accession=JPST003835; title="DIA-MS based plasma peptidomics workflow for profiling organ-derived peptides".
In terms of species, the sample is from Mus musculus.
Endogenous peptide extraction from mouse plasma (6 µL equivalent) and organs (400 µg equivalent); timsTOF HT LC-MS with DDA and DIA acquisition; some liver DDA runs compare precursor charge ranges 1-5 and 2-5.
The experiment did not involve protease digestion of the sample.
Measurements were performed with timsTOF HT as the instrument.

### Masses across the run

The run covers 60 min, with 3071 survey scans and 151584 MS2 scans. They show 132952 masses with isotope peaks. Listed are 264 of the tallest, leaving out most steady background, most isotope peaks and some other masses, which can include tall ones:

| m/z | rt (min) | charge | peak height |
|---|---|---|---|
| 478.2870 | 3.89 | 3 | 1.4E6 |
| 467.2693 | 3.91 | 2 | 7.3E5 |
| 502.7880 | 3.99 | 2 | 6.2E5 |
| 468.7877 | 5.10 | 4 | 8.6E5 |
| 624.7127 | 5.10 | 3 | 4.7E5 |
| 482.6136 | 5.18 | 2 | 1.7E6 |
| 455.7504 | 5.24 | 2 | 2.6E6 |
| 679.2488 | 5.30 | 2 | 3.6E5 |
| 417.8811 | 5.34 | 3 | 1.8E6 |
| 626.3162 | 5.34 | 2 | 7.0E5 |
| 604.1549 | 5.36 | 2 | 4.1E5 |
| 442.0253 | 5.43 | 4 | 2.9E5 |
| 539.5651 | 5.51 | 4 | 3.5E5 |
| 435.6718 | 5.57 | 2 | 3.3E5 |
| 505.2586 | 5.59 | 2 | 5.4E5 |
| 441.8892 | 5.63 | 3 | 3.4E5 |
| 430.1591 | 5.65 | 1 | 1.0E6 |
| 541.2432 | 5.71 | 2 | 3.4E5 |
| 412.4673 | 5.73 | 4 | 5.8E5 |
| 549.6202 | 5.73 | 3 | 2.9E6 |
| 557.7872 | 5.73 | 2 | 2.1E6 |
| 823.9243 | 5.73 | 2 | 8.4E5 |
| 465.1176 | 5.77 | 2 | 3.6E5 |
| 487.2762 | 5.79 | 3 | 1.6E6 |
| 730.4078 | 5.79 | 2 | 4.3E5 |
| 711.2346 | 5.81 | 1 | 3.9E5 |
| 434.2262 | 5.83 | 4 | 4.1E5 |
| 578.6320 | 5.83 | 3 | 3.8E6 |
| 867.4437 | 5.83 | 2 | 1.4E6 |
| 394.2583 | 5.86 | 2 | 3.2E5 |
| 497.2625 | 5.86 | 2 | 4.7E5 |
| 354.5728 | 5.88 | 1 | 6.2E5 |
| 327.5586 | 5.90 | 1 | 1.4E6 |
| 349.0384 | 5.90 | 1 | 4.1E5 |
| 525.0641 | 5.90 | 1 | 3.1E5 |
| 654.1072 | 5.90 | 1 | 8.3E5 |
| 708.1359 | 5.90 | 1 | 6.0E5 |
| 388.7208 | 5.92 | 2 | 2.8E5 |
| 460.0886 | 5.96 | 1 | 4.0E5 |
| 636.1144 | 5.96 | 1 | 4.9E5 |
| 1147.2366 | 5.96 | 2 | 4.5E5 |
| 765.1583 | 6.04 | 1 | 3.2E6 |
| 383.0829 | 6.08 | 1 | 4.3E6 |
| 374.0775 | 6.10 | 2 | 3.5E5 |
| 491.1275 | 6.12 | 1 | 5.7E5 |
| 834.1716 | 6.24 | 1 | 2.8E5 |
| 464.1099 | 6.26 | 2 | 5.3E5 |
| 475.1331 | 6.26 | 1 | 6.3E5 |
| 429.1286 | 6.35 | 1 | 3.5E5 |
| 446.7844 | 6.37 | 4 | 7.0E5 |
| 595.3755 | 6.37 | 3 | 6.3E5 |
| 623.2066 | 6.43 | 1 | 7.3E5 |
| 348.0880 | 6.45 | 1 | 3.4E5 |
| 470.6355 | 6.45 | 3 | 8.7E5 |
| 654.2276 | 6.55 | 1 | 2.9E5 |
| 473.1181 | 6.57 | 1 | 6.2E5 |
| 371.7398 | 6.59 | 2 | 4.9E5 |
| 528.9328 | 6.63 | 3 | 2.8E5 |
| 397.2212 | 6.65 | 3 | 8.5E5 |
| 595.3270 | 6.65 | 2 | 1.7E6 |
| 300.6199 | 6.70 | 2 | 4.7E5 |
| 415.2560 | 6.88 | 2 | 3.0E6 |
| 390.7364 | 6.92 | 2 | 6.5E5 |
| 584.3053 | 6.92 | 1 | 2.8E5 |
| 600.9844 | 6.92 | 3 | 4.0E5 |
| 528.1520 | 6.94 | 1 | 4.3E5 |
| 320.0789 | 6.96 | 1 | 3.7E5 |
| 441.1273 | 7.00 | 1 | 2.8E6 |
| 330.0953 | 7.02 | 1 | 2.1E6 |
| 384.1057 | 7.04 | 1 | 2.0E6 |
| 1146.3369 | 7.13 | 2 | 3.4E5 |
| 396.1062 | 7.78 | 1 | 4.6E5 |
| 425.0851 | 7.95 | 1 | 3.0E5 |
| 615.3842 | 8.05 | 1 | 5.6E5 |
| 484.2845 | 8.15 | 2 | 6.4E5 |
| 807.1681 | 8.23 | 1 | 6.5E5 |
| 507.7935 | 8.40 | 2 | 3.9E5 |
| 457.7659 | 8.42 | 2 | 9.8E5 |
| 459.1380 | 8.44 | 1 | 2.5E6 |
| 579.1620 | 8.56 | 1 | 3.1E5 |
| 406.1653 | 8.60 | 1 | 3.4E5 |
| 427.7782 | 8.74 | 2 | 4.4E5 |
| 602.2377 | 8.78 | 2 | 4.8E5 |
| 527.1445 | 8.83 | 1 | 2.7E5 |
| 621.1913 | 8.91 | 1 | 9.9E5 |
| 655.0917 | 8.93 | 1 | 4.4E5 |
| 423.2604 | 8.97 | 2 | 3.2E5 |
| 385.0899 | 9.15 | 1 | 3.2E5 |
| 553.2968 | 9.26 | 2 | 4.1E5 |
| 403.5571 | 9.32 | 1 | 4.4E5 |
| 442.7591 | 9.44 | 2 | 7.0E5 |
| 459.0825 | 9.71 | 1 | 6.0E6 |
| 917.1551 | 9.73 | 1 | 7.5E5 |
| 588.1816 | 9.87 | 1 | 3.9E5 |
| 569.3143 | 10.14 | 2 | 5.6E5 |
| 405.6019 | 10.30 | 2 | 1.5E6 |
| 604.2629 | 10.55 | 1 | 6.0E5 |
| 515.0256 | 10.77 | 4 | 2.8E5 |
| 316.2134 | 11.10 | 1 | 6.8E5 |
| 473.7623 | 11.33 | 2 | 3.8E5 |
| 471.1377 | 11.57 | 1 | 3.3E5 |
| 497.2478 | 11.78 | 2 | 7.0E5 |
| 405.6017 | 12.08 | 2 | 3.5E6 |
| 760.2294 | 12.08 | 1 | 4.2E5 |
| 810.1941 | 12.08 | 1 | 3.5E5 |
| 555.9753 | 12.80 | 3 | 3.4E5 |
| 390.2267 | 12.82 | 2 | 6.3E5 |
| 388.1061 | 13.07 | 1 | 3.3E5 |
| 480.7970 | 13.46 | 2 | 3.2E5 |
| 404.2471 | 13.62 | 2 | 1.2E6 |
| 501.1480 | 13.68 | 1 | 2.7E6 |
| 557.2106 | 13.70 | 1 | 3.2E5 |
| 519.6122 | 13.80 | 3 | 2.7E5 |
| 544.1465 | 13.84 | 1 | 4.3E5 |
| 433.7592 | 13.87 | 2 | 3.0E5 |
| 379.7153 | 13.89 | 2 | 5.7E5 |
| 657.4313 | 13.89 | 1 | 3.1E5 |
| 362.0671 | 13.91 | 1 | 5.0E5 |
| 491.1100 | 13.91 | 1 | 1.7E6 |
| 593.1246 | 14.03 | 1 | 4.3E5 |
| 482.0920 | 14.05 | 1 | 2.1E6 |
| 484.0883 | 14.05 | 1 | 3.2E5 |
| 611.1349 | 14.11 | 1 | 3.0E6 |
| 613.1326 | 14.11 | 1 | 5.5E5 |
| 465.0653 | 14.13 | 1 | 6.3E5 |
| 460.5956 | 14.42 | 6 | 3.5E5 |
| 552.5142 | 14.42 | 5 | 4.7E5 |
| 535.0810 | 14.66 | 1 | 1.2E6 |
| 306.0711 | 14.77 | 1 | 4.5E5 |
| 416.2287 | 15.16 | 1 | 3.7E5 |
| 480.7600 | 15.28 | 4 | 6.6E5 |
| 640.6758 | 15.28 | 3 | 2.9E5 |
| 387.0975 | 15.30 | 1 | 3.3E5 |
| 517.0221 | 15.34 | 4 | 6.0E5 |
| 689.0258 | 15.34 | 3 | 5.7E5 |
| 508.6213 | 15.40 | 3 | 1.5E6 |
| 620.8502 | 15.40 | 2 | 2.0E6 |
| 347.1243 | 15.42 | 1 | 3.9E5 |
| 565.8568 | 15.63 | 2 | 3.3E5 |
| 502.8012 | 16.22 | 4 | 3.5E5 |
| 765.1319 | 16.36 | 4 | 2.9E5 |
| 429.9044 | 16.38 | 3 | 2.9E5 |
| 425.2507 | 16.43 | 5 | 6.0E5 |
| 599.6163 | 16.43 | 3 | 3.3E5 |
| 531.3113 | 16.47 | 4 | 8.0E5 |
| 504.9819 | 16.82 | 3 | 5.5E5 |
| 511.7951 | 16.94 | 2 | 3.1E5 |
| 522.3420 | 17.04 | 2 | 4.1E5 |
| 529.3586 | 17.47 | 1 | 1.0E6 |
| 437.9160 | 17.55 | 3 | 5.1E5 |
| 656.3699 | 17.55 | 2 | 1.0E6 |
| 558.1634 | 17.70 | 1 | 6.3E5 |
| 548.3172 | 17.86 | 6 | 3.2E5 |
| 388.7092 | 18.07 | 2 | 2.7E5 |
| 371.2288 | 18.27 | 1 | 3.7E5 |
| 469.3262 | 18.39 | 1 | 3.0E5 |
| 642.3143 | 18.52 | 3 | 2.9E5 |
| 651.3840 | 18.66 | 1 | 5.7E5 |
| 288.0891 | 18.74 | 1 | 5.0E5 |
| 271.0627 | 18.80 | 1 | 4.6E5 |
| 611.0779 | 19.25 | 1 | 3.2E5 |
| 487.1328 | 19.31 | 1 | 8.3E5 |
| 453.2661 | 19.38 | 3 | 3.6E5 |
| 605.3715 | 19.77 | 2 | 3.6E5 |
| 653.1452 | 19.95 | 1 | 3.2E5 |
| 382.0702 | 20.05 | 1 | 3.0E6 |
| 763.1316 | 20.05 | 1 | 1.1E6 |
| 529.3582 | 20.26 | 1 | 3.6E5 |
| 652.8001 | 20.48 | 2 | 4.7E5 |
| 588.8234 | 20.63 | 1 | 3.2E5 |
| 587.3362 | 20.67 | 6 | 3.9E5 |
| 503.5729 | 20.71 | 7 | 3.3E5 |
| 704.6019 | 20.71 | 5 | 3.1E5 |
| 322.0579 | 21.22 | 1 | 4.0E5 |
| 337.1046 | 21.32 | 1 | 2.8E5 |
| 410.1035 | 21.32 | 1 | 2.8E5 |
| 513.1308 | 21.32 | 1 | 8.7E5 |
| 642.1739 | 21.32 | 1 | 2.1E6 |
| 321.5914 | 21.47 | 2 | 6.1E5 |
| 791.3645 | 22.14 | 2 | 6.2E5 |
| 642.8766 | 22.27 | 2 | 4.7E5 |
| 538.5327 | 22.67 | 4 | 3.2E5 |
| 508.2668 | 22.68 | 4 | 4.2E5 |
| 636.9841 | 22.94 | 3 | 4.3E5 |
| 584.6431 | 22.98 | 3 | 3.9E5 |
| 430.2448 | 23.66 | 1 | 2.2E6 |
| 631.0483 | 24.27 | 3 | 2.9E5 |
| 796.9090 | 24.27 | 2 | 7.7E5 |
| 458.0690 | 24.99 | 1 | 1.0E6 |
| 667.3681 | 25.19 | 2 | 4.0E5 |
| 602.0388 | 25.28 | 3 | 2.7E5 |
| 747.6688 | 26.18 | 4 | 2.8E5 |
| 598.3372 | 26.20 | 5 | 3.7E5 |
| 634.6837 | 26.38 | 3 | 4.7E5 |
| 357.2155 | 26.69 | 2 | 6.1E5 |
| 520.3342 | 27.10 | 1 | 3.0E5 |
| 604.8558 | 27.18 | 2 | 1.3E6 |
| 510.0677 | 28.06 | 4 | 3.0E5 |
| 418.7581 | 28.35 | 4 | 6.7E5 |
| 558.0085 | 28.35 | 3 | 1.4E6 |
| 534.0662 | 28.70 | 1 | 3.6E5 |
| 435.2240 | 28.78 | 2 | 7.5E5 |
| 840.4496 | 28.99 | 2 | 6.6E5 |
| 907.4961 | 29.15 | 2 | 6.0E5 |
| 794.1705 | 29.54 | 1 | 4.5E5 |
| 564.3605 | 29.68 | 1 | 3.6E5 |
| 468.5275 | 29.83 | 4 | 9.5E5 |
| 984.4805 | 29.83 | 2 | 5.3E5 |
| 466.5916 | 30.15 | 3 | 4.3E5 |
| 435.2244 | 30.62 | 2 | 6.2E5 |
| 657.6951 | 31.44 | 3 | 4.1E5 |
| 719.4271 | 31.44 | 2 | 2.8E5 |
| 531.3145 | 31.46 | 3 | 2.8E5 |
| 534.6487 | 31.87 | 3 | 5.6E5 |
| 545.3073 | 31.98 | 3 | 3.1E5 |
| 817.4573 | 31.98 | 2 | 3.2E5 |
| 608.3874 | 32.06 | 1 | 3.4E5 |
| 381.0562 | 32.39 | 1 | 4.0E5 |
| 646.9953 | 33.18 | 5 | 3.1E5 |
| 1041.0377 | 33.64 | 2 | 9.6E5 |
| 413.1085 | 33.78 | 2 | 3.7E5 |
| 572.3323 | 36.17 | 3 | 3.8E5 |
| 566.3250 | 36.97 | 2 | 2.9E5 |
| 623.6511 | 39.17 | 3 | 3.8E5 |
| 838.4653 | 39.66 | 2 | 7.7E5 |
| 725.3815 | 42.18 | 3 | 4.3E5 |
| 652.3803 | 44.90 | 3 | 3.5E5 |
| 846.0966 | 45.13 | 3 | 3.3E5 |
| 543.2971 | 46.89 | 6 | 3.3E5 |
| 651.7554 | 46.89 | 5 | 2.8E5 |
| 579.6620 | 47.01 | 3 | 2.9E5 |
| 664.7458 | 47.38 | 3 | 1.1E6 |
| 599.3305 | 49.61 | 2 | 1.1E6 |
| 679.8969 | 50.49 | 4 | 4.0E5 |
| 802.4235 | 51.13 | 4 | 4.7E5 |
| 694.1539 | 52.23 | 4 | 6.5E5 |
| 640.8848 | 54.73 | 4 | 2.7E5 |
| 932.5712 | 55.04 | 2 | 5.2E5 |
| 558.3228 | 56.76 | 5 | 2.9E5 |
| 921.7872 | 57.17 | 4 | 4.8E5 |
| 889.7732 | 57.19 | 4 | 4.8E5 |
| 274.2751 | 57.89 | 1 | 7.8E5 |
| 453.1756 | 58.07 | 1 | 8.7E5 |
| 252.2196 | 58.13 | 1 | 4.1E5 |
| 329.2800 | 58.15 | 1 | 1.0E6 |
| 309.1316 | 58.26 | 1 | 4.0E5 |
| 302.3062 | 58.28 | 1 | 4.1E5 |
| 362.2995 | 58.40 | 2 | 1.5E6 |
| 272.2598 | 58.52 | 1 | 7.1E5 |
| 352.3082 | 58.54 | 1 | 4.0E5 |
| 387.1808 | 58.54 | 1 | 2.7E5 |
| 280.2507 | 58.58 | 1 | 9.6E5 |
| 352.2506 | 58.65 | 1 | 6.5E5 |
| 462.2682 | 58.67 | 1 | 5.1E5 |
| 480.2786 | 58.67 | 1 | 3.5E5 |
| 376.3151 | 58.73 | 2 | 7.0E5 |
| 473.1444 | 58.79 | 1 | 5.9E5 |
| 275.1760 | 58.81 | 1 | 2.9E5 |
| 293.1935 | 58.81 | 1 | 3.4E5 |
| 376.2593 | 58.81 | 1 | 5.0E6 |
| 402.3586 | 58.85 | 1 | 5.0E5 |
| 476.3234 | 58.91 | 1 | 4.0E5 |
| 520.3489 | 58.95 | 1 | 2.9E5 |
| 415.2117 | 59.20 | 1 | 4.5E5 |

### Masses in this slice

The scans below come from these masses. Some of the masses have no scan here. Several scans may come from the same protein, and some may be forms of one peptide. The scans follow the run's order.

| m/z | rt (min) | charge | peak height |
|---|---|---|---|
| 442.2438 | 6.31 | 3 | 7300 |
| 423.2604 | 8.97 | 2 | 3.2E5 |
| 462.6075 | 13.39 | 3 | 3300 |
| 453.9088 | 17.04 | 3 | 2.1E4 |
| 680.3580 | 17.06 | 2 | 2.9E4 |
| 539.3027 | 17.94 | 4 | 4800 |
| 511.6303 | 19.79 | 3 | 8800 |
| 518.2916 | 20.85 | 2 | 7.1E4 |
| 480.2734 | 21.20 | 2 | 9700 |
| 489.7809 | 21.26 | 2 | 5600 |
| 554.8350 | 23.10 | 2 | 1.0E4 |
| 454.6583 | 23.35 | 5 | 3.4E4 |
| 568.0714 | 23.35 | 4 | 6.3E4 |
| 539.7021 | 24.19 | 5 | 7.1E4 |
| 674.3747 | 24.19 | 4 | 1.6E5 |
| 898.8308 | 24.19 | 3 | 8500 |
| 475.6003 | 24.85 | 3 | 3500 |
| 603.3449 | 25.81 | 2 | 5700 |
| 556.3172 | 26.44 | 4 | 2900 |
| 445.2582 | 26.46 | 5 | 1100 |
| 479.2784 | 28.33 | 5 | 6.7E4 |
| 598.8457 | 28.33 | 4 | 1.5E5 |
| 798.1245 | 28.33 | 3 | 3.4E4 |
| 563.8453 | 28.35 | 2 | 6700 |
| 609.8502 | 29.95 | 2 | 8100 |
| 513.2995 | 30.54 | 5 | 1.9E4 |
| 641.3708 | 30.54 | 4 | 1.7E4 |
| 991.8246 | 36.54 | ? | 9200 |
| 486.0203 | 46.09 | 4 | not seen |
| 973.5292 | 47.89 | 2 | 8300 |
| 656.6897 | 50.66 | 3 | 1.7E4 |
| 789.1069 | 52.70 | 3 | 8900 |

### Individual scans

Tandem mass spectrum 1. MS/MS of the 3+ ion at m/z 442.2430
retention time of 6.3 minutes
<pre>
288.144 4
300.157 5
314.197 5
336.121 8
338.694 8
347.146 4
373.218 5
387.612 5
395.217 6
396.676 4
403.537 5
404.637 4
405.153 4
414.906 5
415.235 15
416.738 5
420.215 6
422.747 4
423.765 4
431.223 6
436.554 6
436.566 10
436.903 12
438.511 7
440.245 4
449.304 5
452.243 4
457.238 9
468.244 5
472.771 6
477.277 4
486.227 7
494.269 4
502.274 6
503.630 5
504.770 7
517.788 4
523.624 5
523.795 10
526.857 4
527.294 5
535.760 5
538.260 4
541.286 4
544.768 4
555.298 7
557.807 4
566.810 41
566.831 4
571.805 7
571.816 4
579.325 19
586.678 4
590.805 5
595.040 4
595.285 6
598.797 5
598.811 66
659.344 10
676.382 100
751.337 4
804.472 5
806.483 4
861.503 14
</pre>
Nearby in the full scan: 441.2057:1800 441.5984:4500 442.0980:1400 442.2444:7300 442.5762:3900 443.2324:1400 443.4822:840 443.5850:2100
Leading candidate: KSTM(ox)GKPQRLY (0.99)
Protein: Large ribosomal subunit protein uL1 (Rpl10a, P53026)
Identified fragments:
- b3-NH3+, 300.157
- y5++, 338.694
- parent-NH3+++, 436.566
- parent-NH3+++ 13C, 436.903
- y8-CH4SO++, 472.771
- y8++, 504.770
- y9++, 555.298
- y10-CH4SO++, 566.810
- y4+, 579.325
- y10++, 598.811
- y5-NH3+, 659.344
- y5+, 676.382
- y6+, 804.472
- y7+, 861.503

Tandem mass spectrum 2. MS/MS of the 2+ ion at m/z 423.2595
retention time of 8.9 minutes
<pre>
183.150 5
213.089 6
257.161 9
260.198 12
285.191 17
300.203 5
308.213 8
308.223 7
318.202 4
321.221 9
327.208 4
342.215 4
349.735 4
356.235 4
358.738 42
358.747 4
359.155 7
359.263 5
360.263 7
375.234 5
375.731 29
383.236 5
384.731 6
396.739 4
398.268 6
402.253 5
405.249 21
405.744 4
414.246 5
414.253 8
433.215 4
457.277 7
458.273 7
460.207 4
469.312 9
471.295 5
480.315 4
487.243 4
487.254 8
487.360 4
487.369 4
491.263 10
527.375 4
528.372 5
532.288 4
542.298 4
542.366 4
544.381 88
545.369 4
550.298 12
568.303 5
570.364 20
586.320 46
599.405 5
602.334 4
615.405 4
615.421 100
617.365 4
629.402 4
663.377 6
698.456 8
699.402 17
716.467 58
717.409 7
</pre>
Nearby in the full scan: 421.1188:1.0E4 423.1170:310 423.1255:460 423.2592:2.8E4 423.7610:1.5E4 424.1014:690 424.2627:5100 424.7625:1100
Leading candidate: (ac)-STAGKVIK (0.99)
Protein: Alcohol dehydrogenase 1 (Adh1, P00329)
Identified fragments:
- b2-H2O+, 213.089
- AGK internal, 257.161
- y2+, 260.198
- GKV internal, 285.191
- y6++, 308.213
- y7-H2O++, 349.735
- y7++, 358.738
- b4+, 359.155
- y3+, 359.263
- parent-H2O++, 414.253
- b5+, 487.254
- y4+, 487.360
- y5+, 544.381
- b6-H2O+, 568.303
- b6+, 586.320
- y6+, 615.421
- y7-H2O+, 698.456
- b7+, 699.402
- y7+, 716.467

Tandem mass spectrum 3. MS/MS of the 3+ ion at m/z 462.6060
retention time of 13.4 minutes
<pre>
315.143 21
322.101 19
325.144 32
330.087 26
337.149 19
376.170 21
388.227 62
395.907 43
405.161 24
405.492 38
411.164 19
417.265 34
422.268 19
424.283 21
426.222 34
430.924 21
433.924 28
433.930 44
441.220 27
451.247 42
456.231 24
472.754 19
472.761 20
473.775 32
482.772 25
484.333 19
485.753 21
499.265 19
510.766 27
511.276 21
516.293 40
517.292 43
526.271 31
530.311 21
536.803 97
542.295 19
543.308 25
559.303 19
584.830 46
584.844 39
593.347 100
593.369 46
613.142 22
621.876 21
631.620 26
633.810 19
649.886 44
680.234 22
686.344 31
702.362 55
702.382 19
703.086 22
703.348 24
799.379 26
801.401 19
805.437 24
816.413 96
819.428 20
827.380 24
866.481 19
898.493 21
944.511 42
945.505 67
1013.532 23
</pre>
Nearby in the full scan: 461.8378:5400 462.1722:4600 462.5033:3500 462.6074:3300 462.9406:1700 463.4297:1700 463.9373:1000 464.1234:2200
Leading candidate: SLLKKNWQNVR (0.99)
Protein: Large ribosomal subunit protein uL1 (Rpl10a, P53026)
Identified fragments:
- y3+, 388.227
- y7++, 472.754
- y4-NH3+, 499.265
- y4+, 516.293
- y8++, 536.803
- y9-NH3++, 584.830
- y9++, 593.347
- y10++, 649.886
- y5+, 702.362
- y6-NH3+, 799.379
- y6+, 816.413
- y7+, 944.511

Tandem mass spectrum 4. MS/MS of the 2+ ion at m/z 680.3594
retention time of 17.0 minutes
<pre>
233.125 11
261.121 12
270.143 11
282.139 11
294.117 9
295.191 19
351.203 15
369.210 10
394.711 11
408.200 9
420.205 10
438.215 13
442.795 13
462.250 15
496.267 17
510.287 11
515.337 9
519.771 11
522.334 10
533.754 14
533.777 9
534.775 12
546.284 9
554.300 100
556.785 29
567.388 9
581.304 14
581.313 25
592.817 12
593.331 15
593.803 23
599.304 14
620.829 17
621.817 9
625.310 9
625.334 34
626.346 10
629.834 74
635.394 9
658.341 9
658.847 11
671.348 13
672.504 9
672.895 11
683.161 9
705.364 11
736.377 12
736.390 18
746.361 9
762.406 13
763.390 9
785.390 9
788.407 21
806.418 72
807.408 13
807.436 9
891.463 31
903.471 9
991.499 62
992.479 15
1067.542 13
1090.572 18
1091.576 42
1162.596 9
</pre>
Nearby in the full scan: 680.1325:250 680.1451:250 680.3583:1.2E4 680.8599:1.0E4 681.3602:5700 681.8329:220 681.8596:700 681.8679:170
Leading candidate: TPAVTQHAPYFK (0.99)
Protein: Thioredoxin-dependent peroxide reductase, mitochondrial (Prdx3, P20108)
Identified fragments:
- b3+, 270.143
- b4-H2O+, 351.203
- b4+, 369.210
- b8-H2O++, 394.711
- b10++, 533.777
- y4+, 554.300
- y10++, 581.304
- y11-H2O++, 620.829
- y5+, 625.334
- y11++, 629.834
- parent-H2O++, 671.348
- y6+, 762.406
- b8-H2O+, 788.407
- b8+, 806.418
- b9+, 903.471
- y8+, 991.499
- y9+, 1090.572

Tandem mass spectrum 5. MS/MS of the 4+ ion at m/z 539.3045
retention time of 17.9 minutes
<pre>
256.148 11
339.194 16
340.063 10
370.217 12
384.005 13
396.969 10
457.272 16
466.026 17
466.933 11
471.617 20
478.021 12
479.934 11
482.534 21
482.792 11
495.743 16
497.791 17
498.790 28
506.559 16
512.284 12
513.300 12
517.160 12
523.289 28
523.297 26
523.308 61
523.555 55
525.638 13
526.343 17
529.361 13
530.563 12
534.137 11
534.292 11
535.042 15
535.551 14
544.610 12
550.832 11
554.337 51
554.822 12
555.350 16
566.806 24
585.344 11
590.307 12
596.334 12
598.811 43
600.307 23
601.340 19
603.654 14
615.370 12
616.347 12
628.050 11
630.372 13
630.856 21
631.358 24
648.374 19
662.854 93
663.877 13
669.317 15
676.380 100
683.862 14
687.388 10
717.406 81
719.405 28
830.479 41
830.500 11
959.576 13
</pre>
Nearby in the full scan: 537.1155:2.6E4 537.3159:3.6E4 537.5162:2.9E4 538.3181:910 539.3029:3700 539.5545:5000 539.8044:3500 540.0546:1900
Leading candidate: NVRALYIKSTM(ox)GKPQRLY (0.90)
Protein: Large ribosomal subunit protein uL1 (Rpl10a, P53026)
Identified fragments:
- b3+, 370.217
- y12+++, 479.934
- b9++, 523.308
- a5+, 526.343
- y13+++, 534.292
- parent-NH3++++, 535.042
- b5+, 554.337
- y10-CH4SO++, 566.806
- y10-NH3++, 590.307
- y10++, 598.811
- y11-CH4SO++, 630.856
- y11-CH4SO++ 13C, 631.358
- y11++, 662.854
- y5+, 676.380
- b6+, 717.406
- y12++, 719.405
- b7+, 830.479

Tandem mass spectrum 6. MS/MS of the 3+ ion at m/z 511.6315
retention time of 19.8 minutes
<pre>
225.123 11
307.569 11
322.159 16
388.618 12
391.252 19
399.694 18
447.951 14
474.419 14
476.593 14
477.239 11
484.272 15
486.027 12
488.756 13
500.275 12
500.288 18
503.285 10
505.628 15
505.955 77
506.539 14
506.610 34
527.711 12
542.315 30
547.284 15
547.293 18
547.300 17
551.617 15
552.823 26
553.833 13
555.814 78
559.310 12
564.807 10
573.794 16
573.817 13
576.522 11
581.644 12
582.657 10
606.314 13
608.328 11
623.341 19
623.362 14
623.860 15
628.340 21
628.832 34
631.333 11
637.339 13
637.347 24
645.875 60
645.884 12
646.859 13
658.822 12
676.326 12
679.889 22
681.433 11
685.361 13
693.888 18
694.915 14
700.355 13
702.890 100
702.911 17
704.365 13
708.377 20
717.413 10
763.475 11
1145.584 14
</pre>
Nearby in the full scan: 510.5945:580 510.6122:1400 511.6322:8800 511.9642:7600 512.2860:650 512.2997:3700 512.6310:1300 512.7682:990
Leading candidate: KNWQNVRALYIK (0.99)
Protein: Large ribosomal subunit protein uL1 (Rpl10a, P53026)
Identified fragments:
- parent-H2O+++, 505.628
- parent-NH3+++, 505.955
- b9-NH3++, 547.300
- y9++, 552.823
- b9++, 555.814
- b10-H2O++, 628.340
- b10-NH3++, 628.832
- b10++, 637.347
- y10++, 645.875
- b11-NH3++, 685.361
- b11++, 693.888
- y11++, 702.890
- y6+, 763.475

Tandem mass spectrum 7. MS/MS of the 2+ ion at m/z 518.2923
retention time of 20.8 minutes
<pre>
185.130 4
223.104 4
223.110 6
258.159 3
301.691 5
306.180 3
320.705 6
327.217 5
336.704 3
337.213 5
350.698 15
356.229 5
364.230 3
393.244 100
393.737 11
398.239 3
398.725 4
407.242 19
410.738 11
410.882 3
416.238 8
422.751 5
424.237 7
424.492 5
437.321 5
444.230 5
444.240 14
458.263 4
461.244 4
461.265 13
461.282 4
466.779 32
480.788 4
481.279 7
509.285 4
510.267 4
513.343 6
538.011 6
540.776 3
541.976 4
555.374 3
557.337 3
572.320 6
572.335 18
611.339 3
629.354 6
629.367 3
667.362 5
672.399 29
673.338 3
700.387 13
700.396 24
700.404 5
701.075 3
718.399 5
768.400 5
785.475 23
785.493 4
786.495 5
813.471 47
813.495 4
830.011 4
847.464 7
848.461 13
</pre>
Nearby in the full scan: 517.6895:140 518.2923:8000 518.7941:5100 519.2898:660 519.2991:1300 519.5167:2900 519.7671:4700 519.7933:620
Leading candidate: RTWKGAIFG (0.99)
Protein: Alcohol dehydrogenase 1 (Adh1, P00329)
Identified fragments:
- y2+, 223.110
- b2+, 258.159
- b5-H2O++, 306.180
- b6++, 350.698
- b7-H2O++, 398.239
- b7-NH3++, 398.725
- b7++, 407.242
- a3+, 416.238
- b3+, 444.240
- parent-H2O++, 509.285
- b4+, 572.335
- b5-H2O+, 611.339
- b5+, 629.354
- a6+, 672.399
- b6+, 700.387
- b7+, 813.471

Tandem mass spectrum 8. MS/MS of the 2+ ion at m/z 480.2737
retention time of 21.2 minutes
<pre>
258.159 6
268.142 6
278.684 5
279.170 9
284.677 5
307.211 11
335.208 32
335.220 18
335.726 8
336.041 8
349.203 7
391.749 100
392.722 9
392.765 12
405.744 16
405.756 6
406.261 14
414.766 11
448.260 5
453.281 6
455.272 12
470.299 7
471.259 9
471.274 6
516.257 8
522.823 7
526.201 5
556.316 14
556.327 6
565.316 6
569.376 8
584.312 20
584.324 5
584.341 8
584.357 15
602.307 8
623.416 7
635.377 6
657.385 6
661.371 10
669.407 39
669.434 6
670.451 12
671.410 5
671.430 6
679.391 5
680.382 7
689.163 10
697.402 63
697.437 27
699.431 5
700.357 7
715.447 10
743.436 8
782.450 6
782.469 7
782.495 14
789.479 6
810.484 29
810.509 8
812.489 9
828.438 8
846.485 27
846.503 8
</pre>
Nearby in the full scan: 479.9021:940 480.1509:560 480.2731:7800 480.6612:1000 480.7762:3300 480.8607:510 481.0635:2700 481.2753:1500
Leading candidate: (ac)-AGKRELLM (0.99)
Protein: 2-aminomuconic semialdehyde dehydrogenase (Aldh8a1, Q8BH00)
Identified fragments:
- b6++, 349.203
- b7++, 405.744
- b4+, 455.272
- parent-H2O++, 471.259
- a5+, 556.316
- b5+, 584.312
- y5+, 661.371
- a6+, 669.407
- b6-H2O+, 679.391
- b6-NH3+, 680.382
- b6+, 697.402
- b7+, 810.484
- y7+, 846.485

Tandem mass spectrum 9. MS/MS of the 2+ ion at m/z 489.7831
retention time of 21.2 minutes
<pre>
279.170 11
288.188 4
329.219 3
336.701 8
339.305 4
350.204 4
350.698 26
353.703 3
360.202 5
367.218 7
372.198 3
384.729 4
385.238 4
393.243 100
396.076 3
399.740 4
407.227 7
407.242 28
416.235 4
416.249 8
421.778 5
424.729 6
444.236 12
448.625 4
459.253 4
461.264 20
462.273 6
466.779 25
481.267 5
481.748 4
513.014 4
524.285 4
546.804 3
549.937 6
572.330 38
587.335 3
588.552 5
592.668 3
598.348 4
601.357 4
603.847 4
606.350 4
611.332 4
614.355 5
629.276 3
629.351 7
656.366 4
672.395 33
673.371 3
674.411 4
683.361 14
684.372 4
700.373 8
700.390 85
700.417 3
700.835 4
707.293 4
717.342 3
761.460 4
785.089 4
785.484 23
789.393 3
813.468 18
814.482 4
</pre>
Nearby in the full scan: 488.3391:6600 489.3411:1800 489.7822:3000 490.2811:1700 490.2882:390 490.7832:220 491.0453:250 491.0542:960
Compared with scan 7, this peptide measures about 57.02 Da lighter. Shared peaks include scan 7's b3+, b4+, b5+, b6+, b6++, b7+ and b7++.
Leading candidate: RTWKGAIF (0.99)
Protein: Alcohol dehydrogenase 1 (Adh1, P00329)
Identified fragments:
- y2+, 279.170
- y3+, 350.204
- b6++, 350.698
- y4+, 407.227
- b7++, 407.242
- a3+, 416.235
- b3+, 444.236
- parent-NH3++, 481.267
- b4+, 572.330
- a5+, 601.357
- b5-H2O+, 611.332
- b5+, 629.351
- a6+, 672.395
- b6-NH3+, 683.361
- b6+, 700.390
- b7+, 813.468

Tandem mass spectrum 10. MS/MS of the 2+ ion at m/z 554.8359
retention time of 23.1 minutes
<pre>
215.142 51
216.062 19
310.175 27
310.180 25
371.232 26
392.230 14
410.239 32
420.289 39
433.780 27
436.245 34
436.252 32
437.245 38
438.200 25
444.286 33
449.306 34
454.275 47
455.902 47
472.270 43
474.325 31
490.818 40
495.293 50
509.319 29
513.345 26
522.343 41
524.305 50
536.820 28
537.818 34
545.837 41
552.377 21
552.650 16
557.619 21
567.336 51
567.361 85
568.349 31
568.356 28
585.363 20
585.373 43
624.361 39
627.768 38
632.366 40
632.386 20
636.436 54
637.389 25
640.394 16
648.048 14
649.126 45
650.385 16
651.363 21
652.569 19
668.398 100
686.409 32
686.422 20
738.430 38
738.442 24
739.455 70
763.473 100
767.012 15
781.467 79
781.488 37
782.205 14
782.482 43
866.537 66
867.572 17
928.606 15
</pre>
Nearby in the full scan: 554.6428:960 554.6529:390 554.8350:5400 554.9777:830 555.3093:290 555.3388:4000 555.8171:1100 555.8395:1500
Leading candidate: EIKTITIKY (0.99)
Protein: 2-aminomuconic semialdehyde dehydrogenase (Aldh8a1, Q8BH00)
Identified fragments:
- a2+, 215.142
- y2+, 310.175
- b3+, 371.232
- b4-H2O+, 454.275
- b4+, 472.270
- y4+, 524.305
- parent-H2O++, 545.837
- b5-H2O+, 567.361
- b5+, 585.363
- y5+, 637.389
- b6-H2O+, 668.398
- b6+, 686.409
- y6+, 738.442
- b7-H2O+, 781.488
- y7+, 866.537

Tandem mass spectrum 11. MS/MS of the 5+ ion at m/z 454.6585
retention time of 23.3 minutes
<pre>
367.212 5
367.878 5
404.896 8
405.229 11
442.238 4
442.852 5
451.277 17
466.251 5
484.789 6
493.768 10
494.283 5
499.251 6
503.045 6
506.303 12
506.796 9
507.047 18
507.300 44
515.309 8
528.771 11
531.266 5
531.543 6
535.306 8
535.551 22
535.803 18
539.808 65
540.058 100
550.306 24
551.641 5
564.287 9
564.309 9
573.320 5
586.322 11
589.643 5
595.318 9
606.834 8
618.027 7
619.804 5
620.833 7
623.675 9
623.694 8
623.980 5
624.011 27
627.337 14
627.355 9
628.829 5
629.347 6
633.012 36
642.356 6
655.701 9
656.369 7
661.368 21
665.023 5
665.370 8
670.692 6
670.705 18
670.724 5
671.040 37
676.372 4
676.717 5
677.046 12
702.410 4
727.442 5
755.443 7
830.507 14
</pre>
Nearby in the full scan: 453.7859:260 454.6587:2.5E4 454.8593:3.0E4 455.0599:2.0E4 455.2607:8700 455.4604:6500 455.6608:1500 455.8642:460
Leading candidate: (ac)-AMNGRARKEAIQATARELLK (0.90)
Protein: Aspartyl aminopeptidase (Dnpep, Q9Z2W0)
Identified fragments:
- y8++, 451.277
- y9-H2O++, 506.303
- y9-NH3++, 506.796
- y9++, 515.309
- b9++, 528.771
- b10++, 564.287
- b11++, 620.833
- b18+++, 670.692
- y7+, 830.507

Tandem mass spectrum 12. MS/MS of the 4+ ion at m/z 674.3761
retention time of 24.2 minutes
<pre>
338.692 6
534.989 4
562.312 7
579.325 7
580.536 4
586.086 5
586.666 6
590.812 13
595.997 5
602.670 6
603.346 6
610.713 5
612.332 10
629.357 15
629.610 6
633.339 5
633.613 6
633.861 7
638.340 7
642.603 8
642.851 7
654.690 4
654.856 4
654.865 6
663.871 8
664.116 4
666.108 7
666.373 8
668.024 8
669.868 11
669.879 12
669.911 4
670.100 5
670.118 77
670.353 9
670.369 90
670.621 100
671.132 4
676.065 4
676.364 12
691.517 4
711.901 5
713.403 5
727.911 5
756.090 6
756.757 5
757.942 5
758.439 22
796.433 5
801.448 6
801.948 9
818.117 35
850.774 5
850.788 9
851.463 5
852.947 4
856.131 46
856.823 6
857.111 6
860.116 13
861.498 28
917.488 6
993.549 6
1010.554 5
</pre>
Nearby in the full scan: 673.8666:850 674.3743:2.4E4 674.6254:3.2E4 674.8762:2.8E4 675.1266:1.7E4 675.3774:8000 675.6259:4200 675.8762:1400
Relative to scan 1, the neutral mass is about 1369.77 Da heavier. Recurring here: scan 1's y4+, y5++ and y7+.
Leading candidate: KNWQNVRALYIKSTMGKPQRLY (0.90)
Protein: Large ribosomal subunit protein uL1 (Rpl10a, P53026)
Identified fragments:
- y5++, 338.692
- y4+, 579.325
- y10++, 590.812
- y11++, 654.856
- parent-H2O++++, 669.868
- parent-NH3++++, 670.118
- parent-NH3++++ 13C, 670.369
- parent-NH3++++ 13C2, 670.621
- y18+++, 713.403
- y19+++, 756.090
- b12++, 757.942
- b13++, 801.448
- b13++ 13C, 801.948
- y20+++, 818.117
- y21+++, 856.131
- y7+, 861.498
- b15++, 917.488

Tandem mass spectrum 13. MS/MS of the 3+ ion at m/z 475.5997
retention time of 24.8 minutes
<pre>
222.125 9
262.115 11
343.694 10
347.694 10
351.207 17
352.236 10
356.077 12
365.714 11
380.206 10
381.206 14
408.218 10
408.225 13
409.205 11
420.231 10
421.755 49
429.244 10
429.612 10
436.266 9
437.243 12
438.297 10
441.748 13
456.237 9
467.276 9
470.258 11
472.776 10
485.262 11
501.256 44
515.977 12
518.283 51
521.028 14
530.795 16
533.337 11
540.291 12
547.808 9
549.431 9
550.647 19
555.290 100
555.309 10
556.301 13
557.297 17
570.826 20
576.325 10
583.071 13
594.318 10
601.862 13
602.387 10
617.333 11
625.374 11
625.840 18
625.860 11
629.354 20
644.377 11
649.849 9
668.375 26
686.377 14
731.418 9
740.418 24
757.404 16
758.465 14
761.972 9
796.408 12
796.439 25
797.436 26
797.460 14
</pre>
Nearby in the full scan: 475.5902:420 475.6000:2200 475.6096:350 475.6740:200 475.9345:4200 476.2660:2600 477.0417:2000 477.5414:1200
Leading candidate: GRTWKGAIFGGFK (0.99)
Protein: Alcohol dehydrogenase 1 (Adh1, P00329)
Identified fragments:
- b6++, 343.694
- y3+, 351.207
- y4+, 408.225
- b4+, 501.256
- y5+, 555.290
- b11-H2O++, 557.297
- b5+, 629.354
- y6+, 668.375
- b6+, 686.377
- b7+, 757.404
- y8+, 796.439
- y8+ 13C, 797.436

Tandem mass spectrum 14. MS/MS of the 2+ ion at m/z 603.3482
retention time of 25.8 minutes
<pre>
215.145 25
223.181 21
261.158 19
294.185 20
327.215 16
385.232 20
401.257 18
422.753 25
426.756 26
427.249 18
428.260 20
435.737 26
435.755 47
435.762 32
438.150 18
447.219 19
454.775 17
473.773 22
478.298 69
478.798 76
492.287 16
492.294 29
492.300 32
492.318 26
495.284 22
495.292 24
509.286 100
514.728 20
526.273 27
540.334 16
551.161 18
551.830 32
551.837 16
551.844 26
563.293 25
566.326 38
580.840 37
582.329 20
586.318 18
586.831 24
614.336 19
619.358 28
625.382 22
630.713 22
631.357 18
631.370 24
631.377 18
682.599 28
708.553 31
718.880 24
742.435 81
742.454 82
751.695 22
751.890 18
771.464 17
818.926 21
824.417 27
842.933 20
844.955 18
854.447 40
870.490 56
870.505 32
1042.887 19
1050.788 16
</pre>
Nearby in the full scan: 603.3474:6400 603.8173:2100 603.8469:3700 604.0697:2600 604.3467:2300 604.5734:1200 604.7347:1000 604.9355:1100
Relative to scan 7, this peptide measures about 170.11 Da heavier. Moved by the same mass, divided by the ion's charge: that scan's b2+ to 428.260 (b4+ here), b4+ to 742.435 (b6+ here), b6+ to 870.490 (b8+ here), b6++ to 435.755 (b8++ here), b7++ to 492.294 (b9++ here).
Leading candidate: LGRTWKGAIFG (0.98)
Protein: Alcohol dehydrogenase 1 (Adh1, P00329)
Identified fragments:
- b3+, 327.215
- b4+, 428.260
- b8++, 435.755
- b9++, 492.294
- y9-H2O++, 509.286
- b5+, 614.336
- b6+, 742.435
- b8+, 870.490

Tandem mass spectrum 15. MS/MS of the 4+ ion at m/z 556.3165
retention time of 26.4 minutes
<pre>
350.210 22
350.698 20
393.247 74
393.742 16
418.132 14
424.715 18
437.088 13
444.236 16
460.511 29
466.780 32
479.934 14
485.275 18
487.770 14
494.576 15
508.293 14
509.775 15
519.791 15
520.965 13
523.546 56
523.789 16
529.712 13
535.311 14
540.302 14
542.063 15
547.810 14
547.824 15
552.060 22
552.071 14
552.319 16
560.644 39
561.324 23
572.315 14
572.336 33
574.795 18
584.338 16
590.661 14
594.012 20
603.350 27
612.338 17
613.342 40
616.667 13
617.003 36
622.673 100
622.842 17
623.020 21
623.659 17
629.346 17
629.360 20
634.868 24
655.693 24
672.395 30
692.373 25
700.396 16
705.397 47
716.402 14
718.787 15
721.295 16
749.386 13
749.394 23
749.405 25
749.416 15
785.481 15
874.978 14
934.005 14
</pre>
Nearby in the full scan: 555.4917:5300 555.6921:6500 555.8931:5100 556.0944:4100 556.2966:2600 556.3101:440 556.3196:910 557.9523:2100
Relative to scan 7, this peptide measures about 1186.67 Da heavier. Shared peaks include scan 7's b3+, b4+, b5+, b6+ and b6++.
Leading candidate: RTWKGAIFGGFKSKDSVPKL (0.99)
Protein: Alcohol dehydrogenase 1 (Adh1, P00329)
Identified fragments:
- b6++, 350.698
- y7++, 393.742
- b3+, 444.236
- y14+++, 508.293
- parent-NH3++++, 552.060
- b15+++, 560.644
- b4+, 572.336
- y11++, 603.350
- b17+++, 622.673
- y12-H2O++, 622.842
- b5+, 629.346
- y18+++, 655.693
- a6+, 672.395
- b6+, 700.396
- y13++, 705.397
- b16-H2O++, 874.978

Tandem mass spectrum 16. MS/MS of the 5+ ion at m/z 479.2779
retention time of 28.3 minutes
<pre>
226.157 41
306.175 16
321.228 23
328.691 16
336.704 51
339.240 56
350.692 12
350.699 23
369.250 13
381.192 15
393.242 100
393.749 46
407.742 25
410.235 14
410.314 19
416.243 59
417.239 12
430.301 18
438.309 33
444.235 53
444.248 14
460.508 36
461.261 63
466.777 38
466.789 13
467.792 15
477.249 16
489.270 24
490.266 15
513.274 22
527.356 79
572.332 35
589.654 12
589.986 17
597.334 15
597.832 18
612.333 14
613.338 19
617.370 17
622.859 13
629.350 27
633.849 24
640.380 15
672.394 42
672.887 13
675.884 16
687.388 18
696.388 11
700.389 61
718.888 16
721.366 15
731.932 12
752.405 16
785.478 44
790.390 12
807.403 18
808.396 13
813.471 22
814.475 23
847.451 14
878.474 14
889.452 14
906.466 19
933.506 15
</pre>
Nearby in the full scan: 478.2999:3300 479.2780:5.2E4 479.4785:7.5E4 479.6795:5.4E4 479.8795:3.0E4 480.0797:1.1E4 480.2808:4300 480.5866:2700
Against scan 15, the neutral mass is about 170.12 Da heavier. The peaks in common include that scan's b3+, b4+, b5+, b6+ and b6++.
Leading candidate: RTWKGAIFGGFKSKDSVPKLVA (0.90)
Protein: Alcohol dehydrogenase 1 (Adh1, P00329)
Identified fragments:
- b5-H2O++, 306.175
- PKL internal, 339.240
- b6++, 350.699
- a3+, 416.243
- y4+, 430.301
- VPKL internal, 438.309
- b3+, 444.235
- y5+, 527.356
- b4+, 572.332
- b16+++, 589.654
- b16+++ 13C, 589.986
- b5-NH3+, 612.333
- b5+, 629.350
- a6+, 672.394
- b6+, 700.389
- b13++, 718.888
- a7+, 785.478
- b7+, 813.471
- b7+ 13C, 814.475
- b17++, 933.506

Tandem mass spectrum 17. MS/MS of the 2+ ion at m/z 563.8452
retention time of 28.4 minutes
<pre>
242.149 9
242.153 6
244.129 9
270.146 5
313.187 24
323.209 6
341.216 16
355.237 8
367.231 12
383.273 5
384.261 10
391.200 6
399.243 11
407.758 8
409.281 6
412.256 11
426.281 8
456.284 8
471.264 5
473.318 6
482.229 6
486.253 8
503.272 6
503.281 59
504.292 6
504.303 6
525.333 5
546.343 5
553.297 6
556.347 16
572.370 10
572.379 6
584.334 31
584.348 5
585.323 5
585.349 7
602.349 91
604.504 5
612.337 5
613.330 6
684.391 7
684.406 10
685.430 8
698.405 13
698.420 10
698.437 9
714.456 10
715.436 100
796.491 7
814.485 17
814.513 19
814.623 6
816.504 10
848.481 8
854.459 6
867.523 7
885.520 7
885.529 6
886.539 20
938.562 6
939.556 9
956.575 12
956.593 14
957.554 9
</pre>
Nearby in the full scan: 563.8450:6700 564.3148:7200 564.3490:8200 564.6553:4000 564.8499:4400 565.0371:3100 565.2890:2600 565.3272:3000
Leading candidate: AVAAVIVKDQL (0.99)
Protein: Aldehyde dehydrogenase family 3 member A2 (Aldh3a2, P47740)
Identified fragments:
- b3+, 242.149
- KD internal, 244.129
- b4+, 313.187
- VAAV internal, 341.216
- a5+, 384.261
- y7-NH3++, 399.243
- y7++, 407.758
- b5+, 412.256
- IVKD internal, 456.284
- y4-NH3+, 486.253
- y4+, 503.281
- b6+, 525.333
- y5-H2O+, 584.334
- y5-NH3+, 585.323
- y5+, 602.349
- y6-NH3+, 698.405
- y6+, 715.436
- y7-H2O+, 796.491
- y7+, 814.513
- b9+, 867.523
- y8+, 885.529
- y9-H2O+, 938.562
- y9-NH3+, 939.556
- y9+, 956.575

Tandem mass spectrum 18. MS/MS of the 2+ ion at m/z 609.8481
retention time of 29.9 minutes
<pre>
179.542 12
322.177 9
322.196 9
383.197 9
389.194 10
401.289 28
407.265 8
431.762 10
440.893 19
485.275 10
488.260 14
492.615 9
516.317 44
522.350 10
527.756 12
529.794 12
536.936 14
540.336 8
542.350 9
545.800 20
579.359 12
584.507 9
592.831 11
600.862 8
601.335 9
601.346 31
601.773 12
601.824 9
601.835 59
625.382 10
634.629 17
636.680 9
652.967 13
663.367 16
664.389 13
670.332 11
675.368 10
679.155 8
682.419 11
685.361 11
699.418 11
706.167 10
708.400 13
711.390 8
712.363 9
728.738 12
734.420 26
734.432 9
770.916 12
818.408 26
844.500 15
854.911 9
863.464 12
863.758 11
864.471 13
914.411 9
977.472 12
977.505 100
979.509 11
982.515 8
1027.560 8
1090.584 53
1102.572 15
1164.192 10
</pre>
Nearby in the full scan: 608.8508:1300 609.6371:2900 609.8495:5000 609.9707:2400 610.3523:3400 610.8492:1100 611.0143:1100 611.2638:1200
Leading candidate: KINEAFDLLR (0.99)
Protein: Alcohol dehydrogenase 1 (Adh1, P00329)
Identified fragments:
- y3+, 401.289
- b4+, 485.275
- y4+, 516.317
- y9++, 545.800
- parent-NH3++, 601.335
- b6-H2O+, 685.361
- y6+, 734.420
- b7+, 818.408
- y7+, 863.464
- y7+ 13C, 864.471
- y8+, 977.505
- b9-NH3+, 1027.560
- y9+, 1090.584

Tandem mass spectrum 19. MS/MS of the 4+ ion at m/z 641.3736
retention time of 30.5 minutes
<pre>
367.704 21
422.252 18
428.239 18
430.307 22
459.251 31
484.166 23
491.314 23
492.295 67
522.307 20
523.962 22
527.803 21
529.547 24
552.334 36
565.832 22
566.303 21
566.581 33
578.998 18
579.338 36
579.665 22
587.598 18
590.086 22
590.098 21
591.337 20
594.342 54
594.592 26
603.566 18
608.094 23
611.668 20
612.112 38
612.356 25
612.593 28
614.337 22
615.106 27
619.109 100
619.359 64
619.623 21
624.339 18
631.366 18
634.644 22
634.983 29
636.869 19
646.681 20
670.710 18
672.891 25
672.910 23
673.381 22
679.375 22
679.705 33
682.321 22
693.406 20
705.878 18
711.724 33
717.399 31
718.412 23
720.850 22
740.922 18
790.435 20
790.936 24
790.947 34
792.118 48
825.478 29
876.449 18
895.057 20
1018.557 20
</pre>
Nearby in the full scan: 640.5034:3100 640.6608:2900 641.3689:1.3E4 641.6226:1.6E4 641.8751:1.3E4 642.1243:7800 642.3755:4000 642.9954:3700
Compared with scan 16, this peptide measures about 170.11 Da heavier. The peaks in common include scan 16's y4+. Moved by the same mass, divided by the ion's charge: that scan's b3+ to 614.337 (b5+ here), b17++ to 1018.557 (b19++ here).
Leading candidate: LGRTWKGAIFGGFKSKDSVPKLVA (0.90)
Protein: Alcohol dehydrogenase 1 (Adh1, P00329)
Identified fragments:
- y4+, 430.307
- b9++, 492.295
- y10++, 522.307
- b10++, 565.832
- b16+++, 578.998
- b16+++ 13C, 579.338
- b11++, 594.342
- b5+, 614.337
- parent-H2O++++, 636.869
- b19+++, 679.375
- b19+++ 13C, 679.705
- b20+++, 711.724
- y15++, 790.435
- y15++ 13C, 790.936
- b22+++, 792.118
- b19++, 1018.557

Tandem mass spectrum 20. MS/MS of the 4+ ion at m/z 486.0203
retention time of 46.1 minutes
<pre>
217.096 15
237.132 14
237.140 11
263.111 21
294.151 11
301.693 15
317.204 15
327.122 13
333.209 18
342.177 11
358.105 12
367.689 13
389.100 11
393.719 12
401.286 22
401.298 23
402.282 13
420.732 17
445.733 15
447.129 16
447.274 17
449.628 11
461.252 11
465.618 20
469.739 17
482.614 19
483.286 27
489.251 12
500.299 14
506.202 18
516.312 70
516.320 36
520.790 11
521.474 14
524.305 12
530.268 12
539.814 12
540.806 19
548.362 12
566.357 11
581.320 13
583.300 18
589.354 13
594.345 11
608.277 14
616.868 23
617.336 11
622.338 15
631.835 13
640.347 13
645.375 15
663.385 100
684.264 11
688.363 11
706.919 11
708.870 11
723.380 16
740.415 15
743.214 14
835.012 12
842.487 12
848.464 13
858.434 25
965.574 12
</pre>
Leading candidate: HVLPFEKINEAFDLLR (0.99)
Protein: Alcohol dehydrogenase 1 (Adh1, P00329)
Identified fragments:
- b2+, 237.132
- y3+, 401.286
- b4+, 447.274
- y8++, 489.251
- y4+, 516.312
- b9++, 539.814
- b5+, 594.345
- y5-H2O+, 645.375
- y5+, 663.385
- b6+, 723.380

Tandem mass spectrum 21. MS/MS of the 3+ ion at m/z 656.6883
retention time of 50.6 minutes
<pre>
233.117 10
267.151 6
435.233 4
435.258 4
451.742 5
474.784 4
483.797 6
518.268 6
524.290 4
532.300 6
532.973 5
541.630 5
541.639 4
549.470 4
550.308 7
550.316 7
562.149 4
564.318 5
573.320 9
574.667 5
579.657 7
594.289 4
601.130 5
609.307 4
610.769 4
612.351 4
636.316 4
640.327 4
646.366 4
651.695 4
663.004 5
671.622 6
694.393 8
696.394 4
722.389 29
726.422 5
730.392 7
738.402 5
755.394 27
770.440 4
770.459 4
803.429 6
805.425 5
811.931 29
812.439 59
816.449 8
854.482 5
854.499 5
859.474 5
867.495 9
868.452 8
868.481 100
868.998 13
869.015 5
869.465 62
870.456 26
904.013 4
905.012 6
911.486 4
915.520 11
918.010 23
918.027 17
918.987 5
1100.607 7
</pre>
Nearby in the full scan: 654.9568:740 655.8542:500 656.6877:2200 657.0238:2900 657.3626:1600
Leading candidate: KGFFELFPSVSRNLLVD (0.99)
Protein: Aspartyl aminopeptidase (Dnpep, Q9Z2W0)
Identified fragments:
- y2+, 233.117
- b7++, 435.233
- b9-H2O++, 518.268
- y10++, 550.308
- y5+, 573.320
- b5+, 609.307
- a6+, 694.393
- b6+, 722.389
- b13++, 755.394
- b14-NH3++, 803.429
- b14++, 811.931
- y7+, 816.449
- b15-H2O++, 859.474
- b15++, 868.481
- b7+, 869.465
- y16-H2O++, 911.486
- y8+, 915.520
- b16++, 918.010

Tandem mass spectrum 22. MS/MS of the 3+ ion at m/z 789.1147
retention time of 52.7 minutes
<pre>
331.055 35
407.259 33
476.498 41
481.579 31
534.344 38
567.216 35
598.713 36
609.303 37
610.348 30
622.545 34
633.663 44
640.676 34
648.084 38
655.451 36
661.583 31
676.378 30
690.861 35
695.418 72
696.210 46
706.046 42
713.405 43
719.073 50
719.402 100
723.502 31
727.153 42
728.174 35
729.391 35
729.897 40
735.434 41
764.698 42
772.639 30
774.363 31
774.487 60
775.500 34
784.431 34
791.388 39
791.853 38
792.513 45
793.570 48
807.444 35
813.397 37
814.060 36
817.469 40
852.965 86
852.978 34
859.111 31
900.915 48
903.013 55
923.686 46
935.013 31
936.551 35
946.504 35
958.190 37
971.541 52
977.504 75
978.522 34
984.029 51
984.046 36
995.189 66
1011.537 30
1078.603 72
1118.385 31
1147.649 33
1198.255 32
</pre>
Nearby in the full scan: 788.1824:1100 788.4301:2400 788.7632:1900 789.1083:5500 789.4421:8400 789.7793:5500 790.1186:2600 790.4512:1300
Leading candidate: PLITHVLPFEKINEAFDLLR (0.60)
Protein: Alcohol dehydrogenase 1 (Adh1, P00329), if the peptide is right
Identified fragments:
- b4-H2O+, 407.259
- y18+++, 719.073
- y18+++ 13C, 719.402
- b7+, 774.487
- b14-H2O++, 807.444
- y14++, 852.965
- y8+, 977.504
- b10+, 1147.649

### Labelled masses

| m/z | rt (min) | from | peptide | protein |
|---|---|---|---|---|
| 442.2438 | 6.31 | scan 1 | KSTM(ox)GKPQRLY | Rpl10a |
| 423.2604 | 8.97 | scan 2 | (ac)-STAGKVIK | Adh1 |
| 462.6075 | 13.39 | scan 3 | SLLKKNWQNVR | Rpl10a |
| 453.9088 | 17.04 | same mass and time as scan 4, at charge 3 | TPAVTQHAPYFK | Prdx3 |
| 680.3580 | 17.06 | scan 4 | TPAVTQHAPYFK | Prdx3 |
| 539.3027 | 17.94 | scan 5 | NVRALYIKSTM(ox)GKPQRLY | Rpl10a |
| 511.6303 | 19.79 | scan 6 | KNWQNVRALYIK | Rpl10a |
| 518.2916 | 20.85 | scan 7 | RTWKGAIFG | Adh1 |
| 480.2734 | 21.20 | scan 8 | (ac)-AGKRELLM | Aldh8a1 |
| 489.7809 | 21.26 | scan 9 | RTWKGAIF | Adh1 |
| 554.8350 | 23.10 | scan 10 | EIKTITIKY | Aldh8a1 |
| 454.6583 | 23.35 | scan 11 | (ac)-AMNGRARKEAIQATARELLK | Dnpep |
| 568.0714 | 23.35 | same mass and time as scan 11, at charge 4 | (ac)-AMNGRARKEAIQATARELLK | Dnpep |
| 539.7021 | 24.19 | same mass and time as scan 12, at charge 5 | KNWQNVRALYIKSTMGKPQRLY | Rpl10a |
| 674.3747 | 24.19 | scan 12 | KNWQNVRALYIKSTMGKPQRLY | Rpl10a |
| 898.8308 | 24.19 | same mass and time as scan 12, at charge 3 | KNWQNVRALYIKSTMGKPQRLY | Rpl10a |
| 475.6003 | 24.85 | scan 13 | GRTWKGAIFGGFK | Adh1 |
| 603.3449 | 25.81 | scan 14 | LGRTWKGAIFG | Adh1 |
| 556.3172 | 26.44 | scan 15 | RTWKGAIFGGFKSKDSVPKL | Adh1 |
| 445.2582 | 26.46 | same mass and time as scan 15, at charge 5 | RTWKGAIFGGFKSKDSVPKL | Adh1 |
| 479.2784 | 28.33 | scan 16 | RTWKGAIFGGFKSKDSVPKLVA | Adh1 |
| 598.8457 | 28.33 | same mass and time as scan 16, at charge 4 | RTWKGAIFGGFKSKDSVPKLVA | Adh1 |
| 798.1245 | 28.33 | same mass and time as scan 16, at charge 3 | RTWKGAIFGGFKSKDSVPKLVA | Adh1 |
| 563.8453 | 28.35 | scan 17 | AVAAVIVKDQL | Aldh3a2 |
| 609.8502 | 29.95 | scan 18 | KINEAFDLLR | Adh1 |
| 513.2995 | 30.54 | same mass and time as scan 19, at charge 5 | LGRTWKGAIFGGFKSKDSVPKLVA | Adh1 |
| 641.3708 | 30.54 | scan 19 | LGRTWKGAIFGGFKSKDSVPKLVA | Adh1 |
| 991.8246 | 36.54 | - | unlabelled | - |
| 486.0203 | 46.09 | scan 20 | HVLPFEKINEAFDLLR | Adh1 |
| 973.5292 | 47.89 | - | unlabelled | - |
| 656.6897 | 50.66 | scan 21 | KGFFELFPSVSRNLLVD | Dnpep |
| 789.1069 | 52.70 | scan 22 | PLITHVLPFEKINEAFDLLR (uncertain) | Adh1, if the peptide is right |

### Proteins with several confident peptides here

- Scans 1, 3, 5, 6 and 12: 5 peptides of Large ribosomal subunit protein uL1 (Rpl10a, P53026). These scans cover residues 192-217 of its 217 residues.
- Scans 2, 7, 9, 13, 14, 15, 16, 18, 19 and 20: 10 peptides of Alcohol dehydrogenase 1 (Adh1, P00329). These scans cover residues 2-9, 311-334 and 349-364 of its 375 residues. Scan 22 may belong here too.
- Scans 8 and 10: 2 peptides of 2-aminomuconic semialdehyde dehydrogenase (Aldh8a1, Q8BH00). These scans cover residues 2-9 and 479-487 of its 487 residues.
- Scans 11 and 21: 2 peptides of Aspartyl aminopeptidase (Dnpep, Q9Z2W0). These scans cover residues 2-21 and 457-473 of its 473 residues.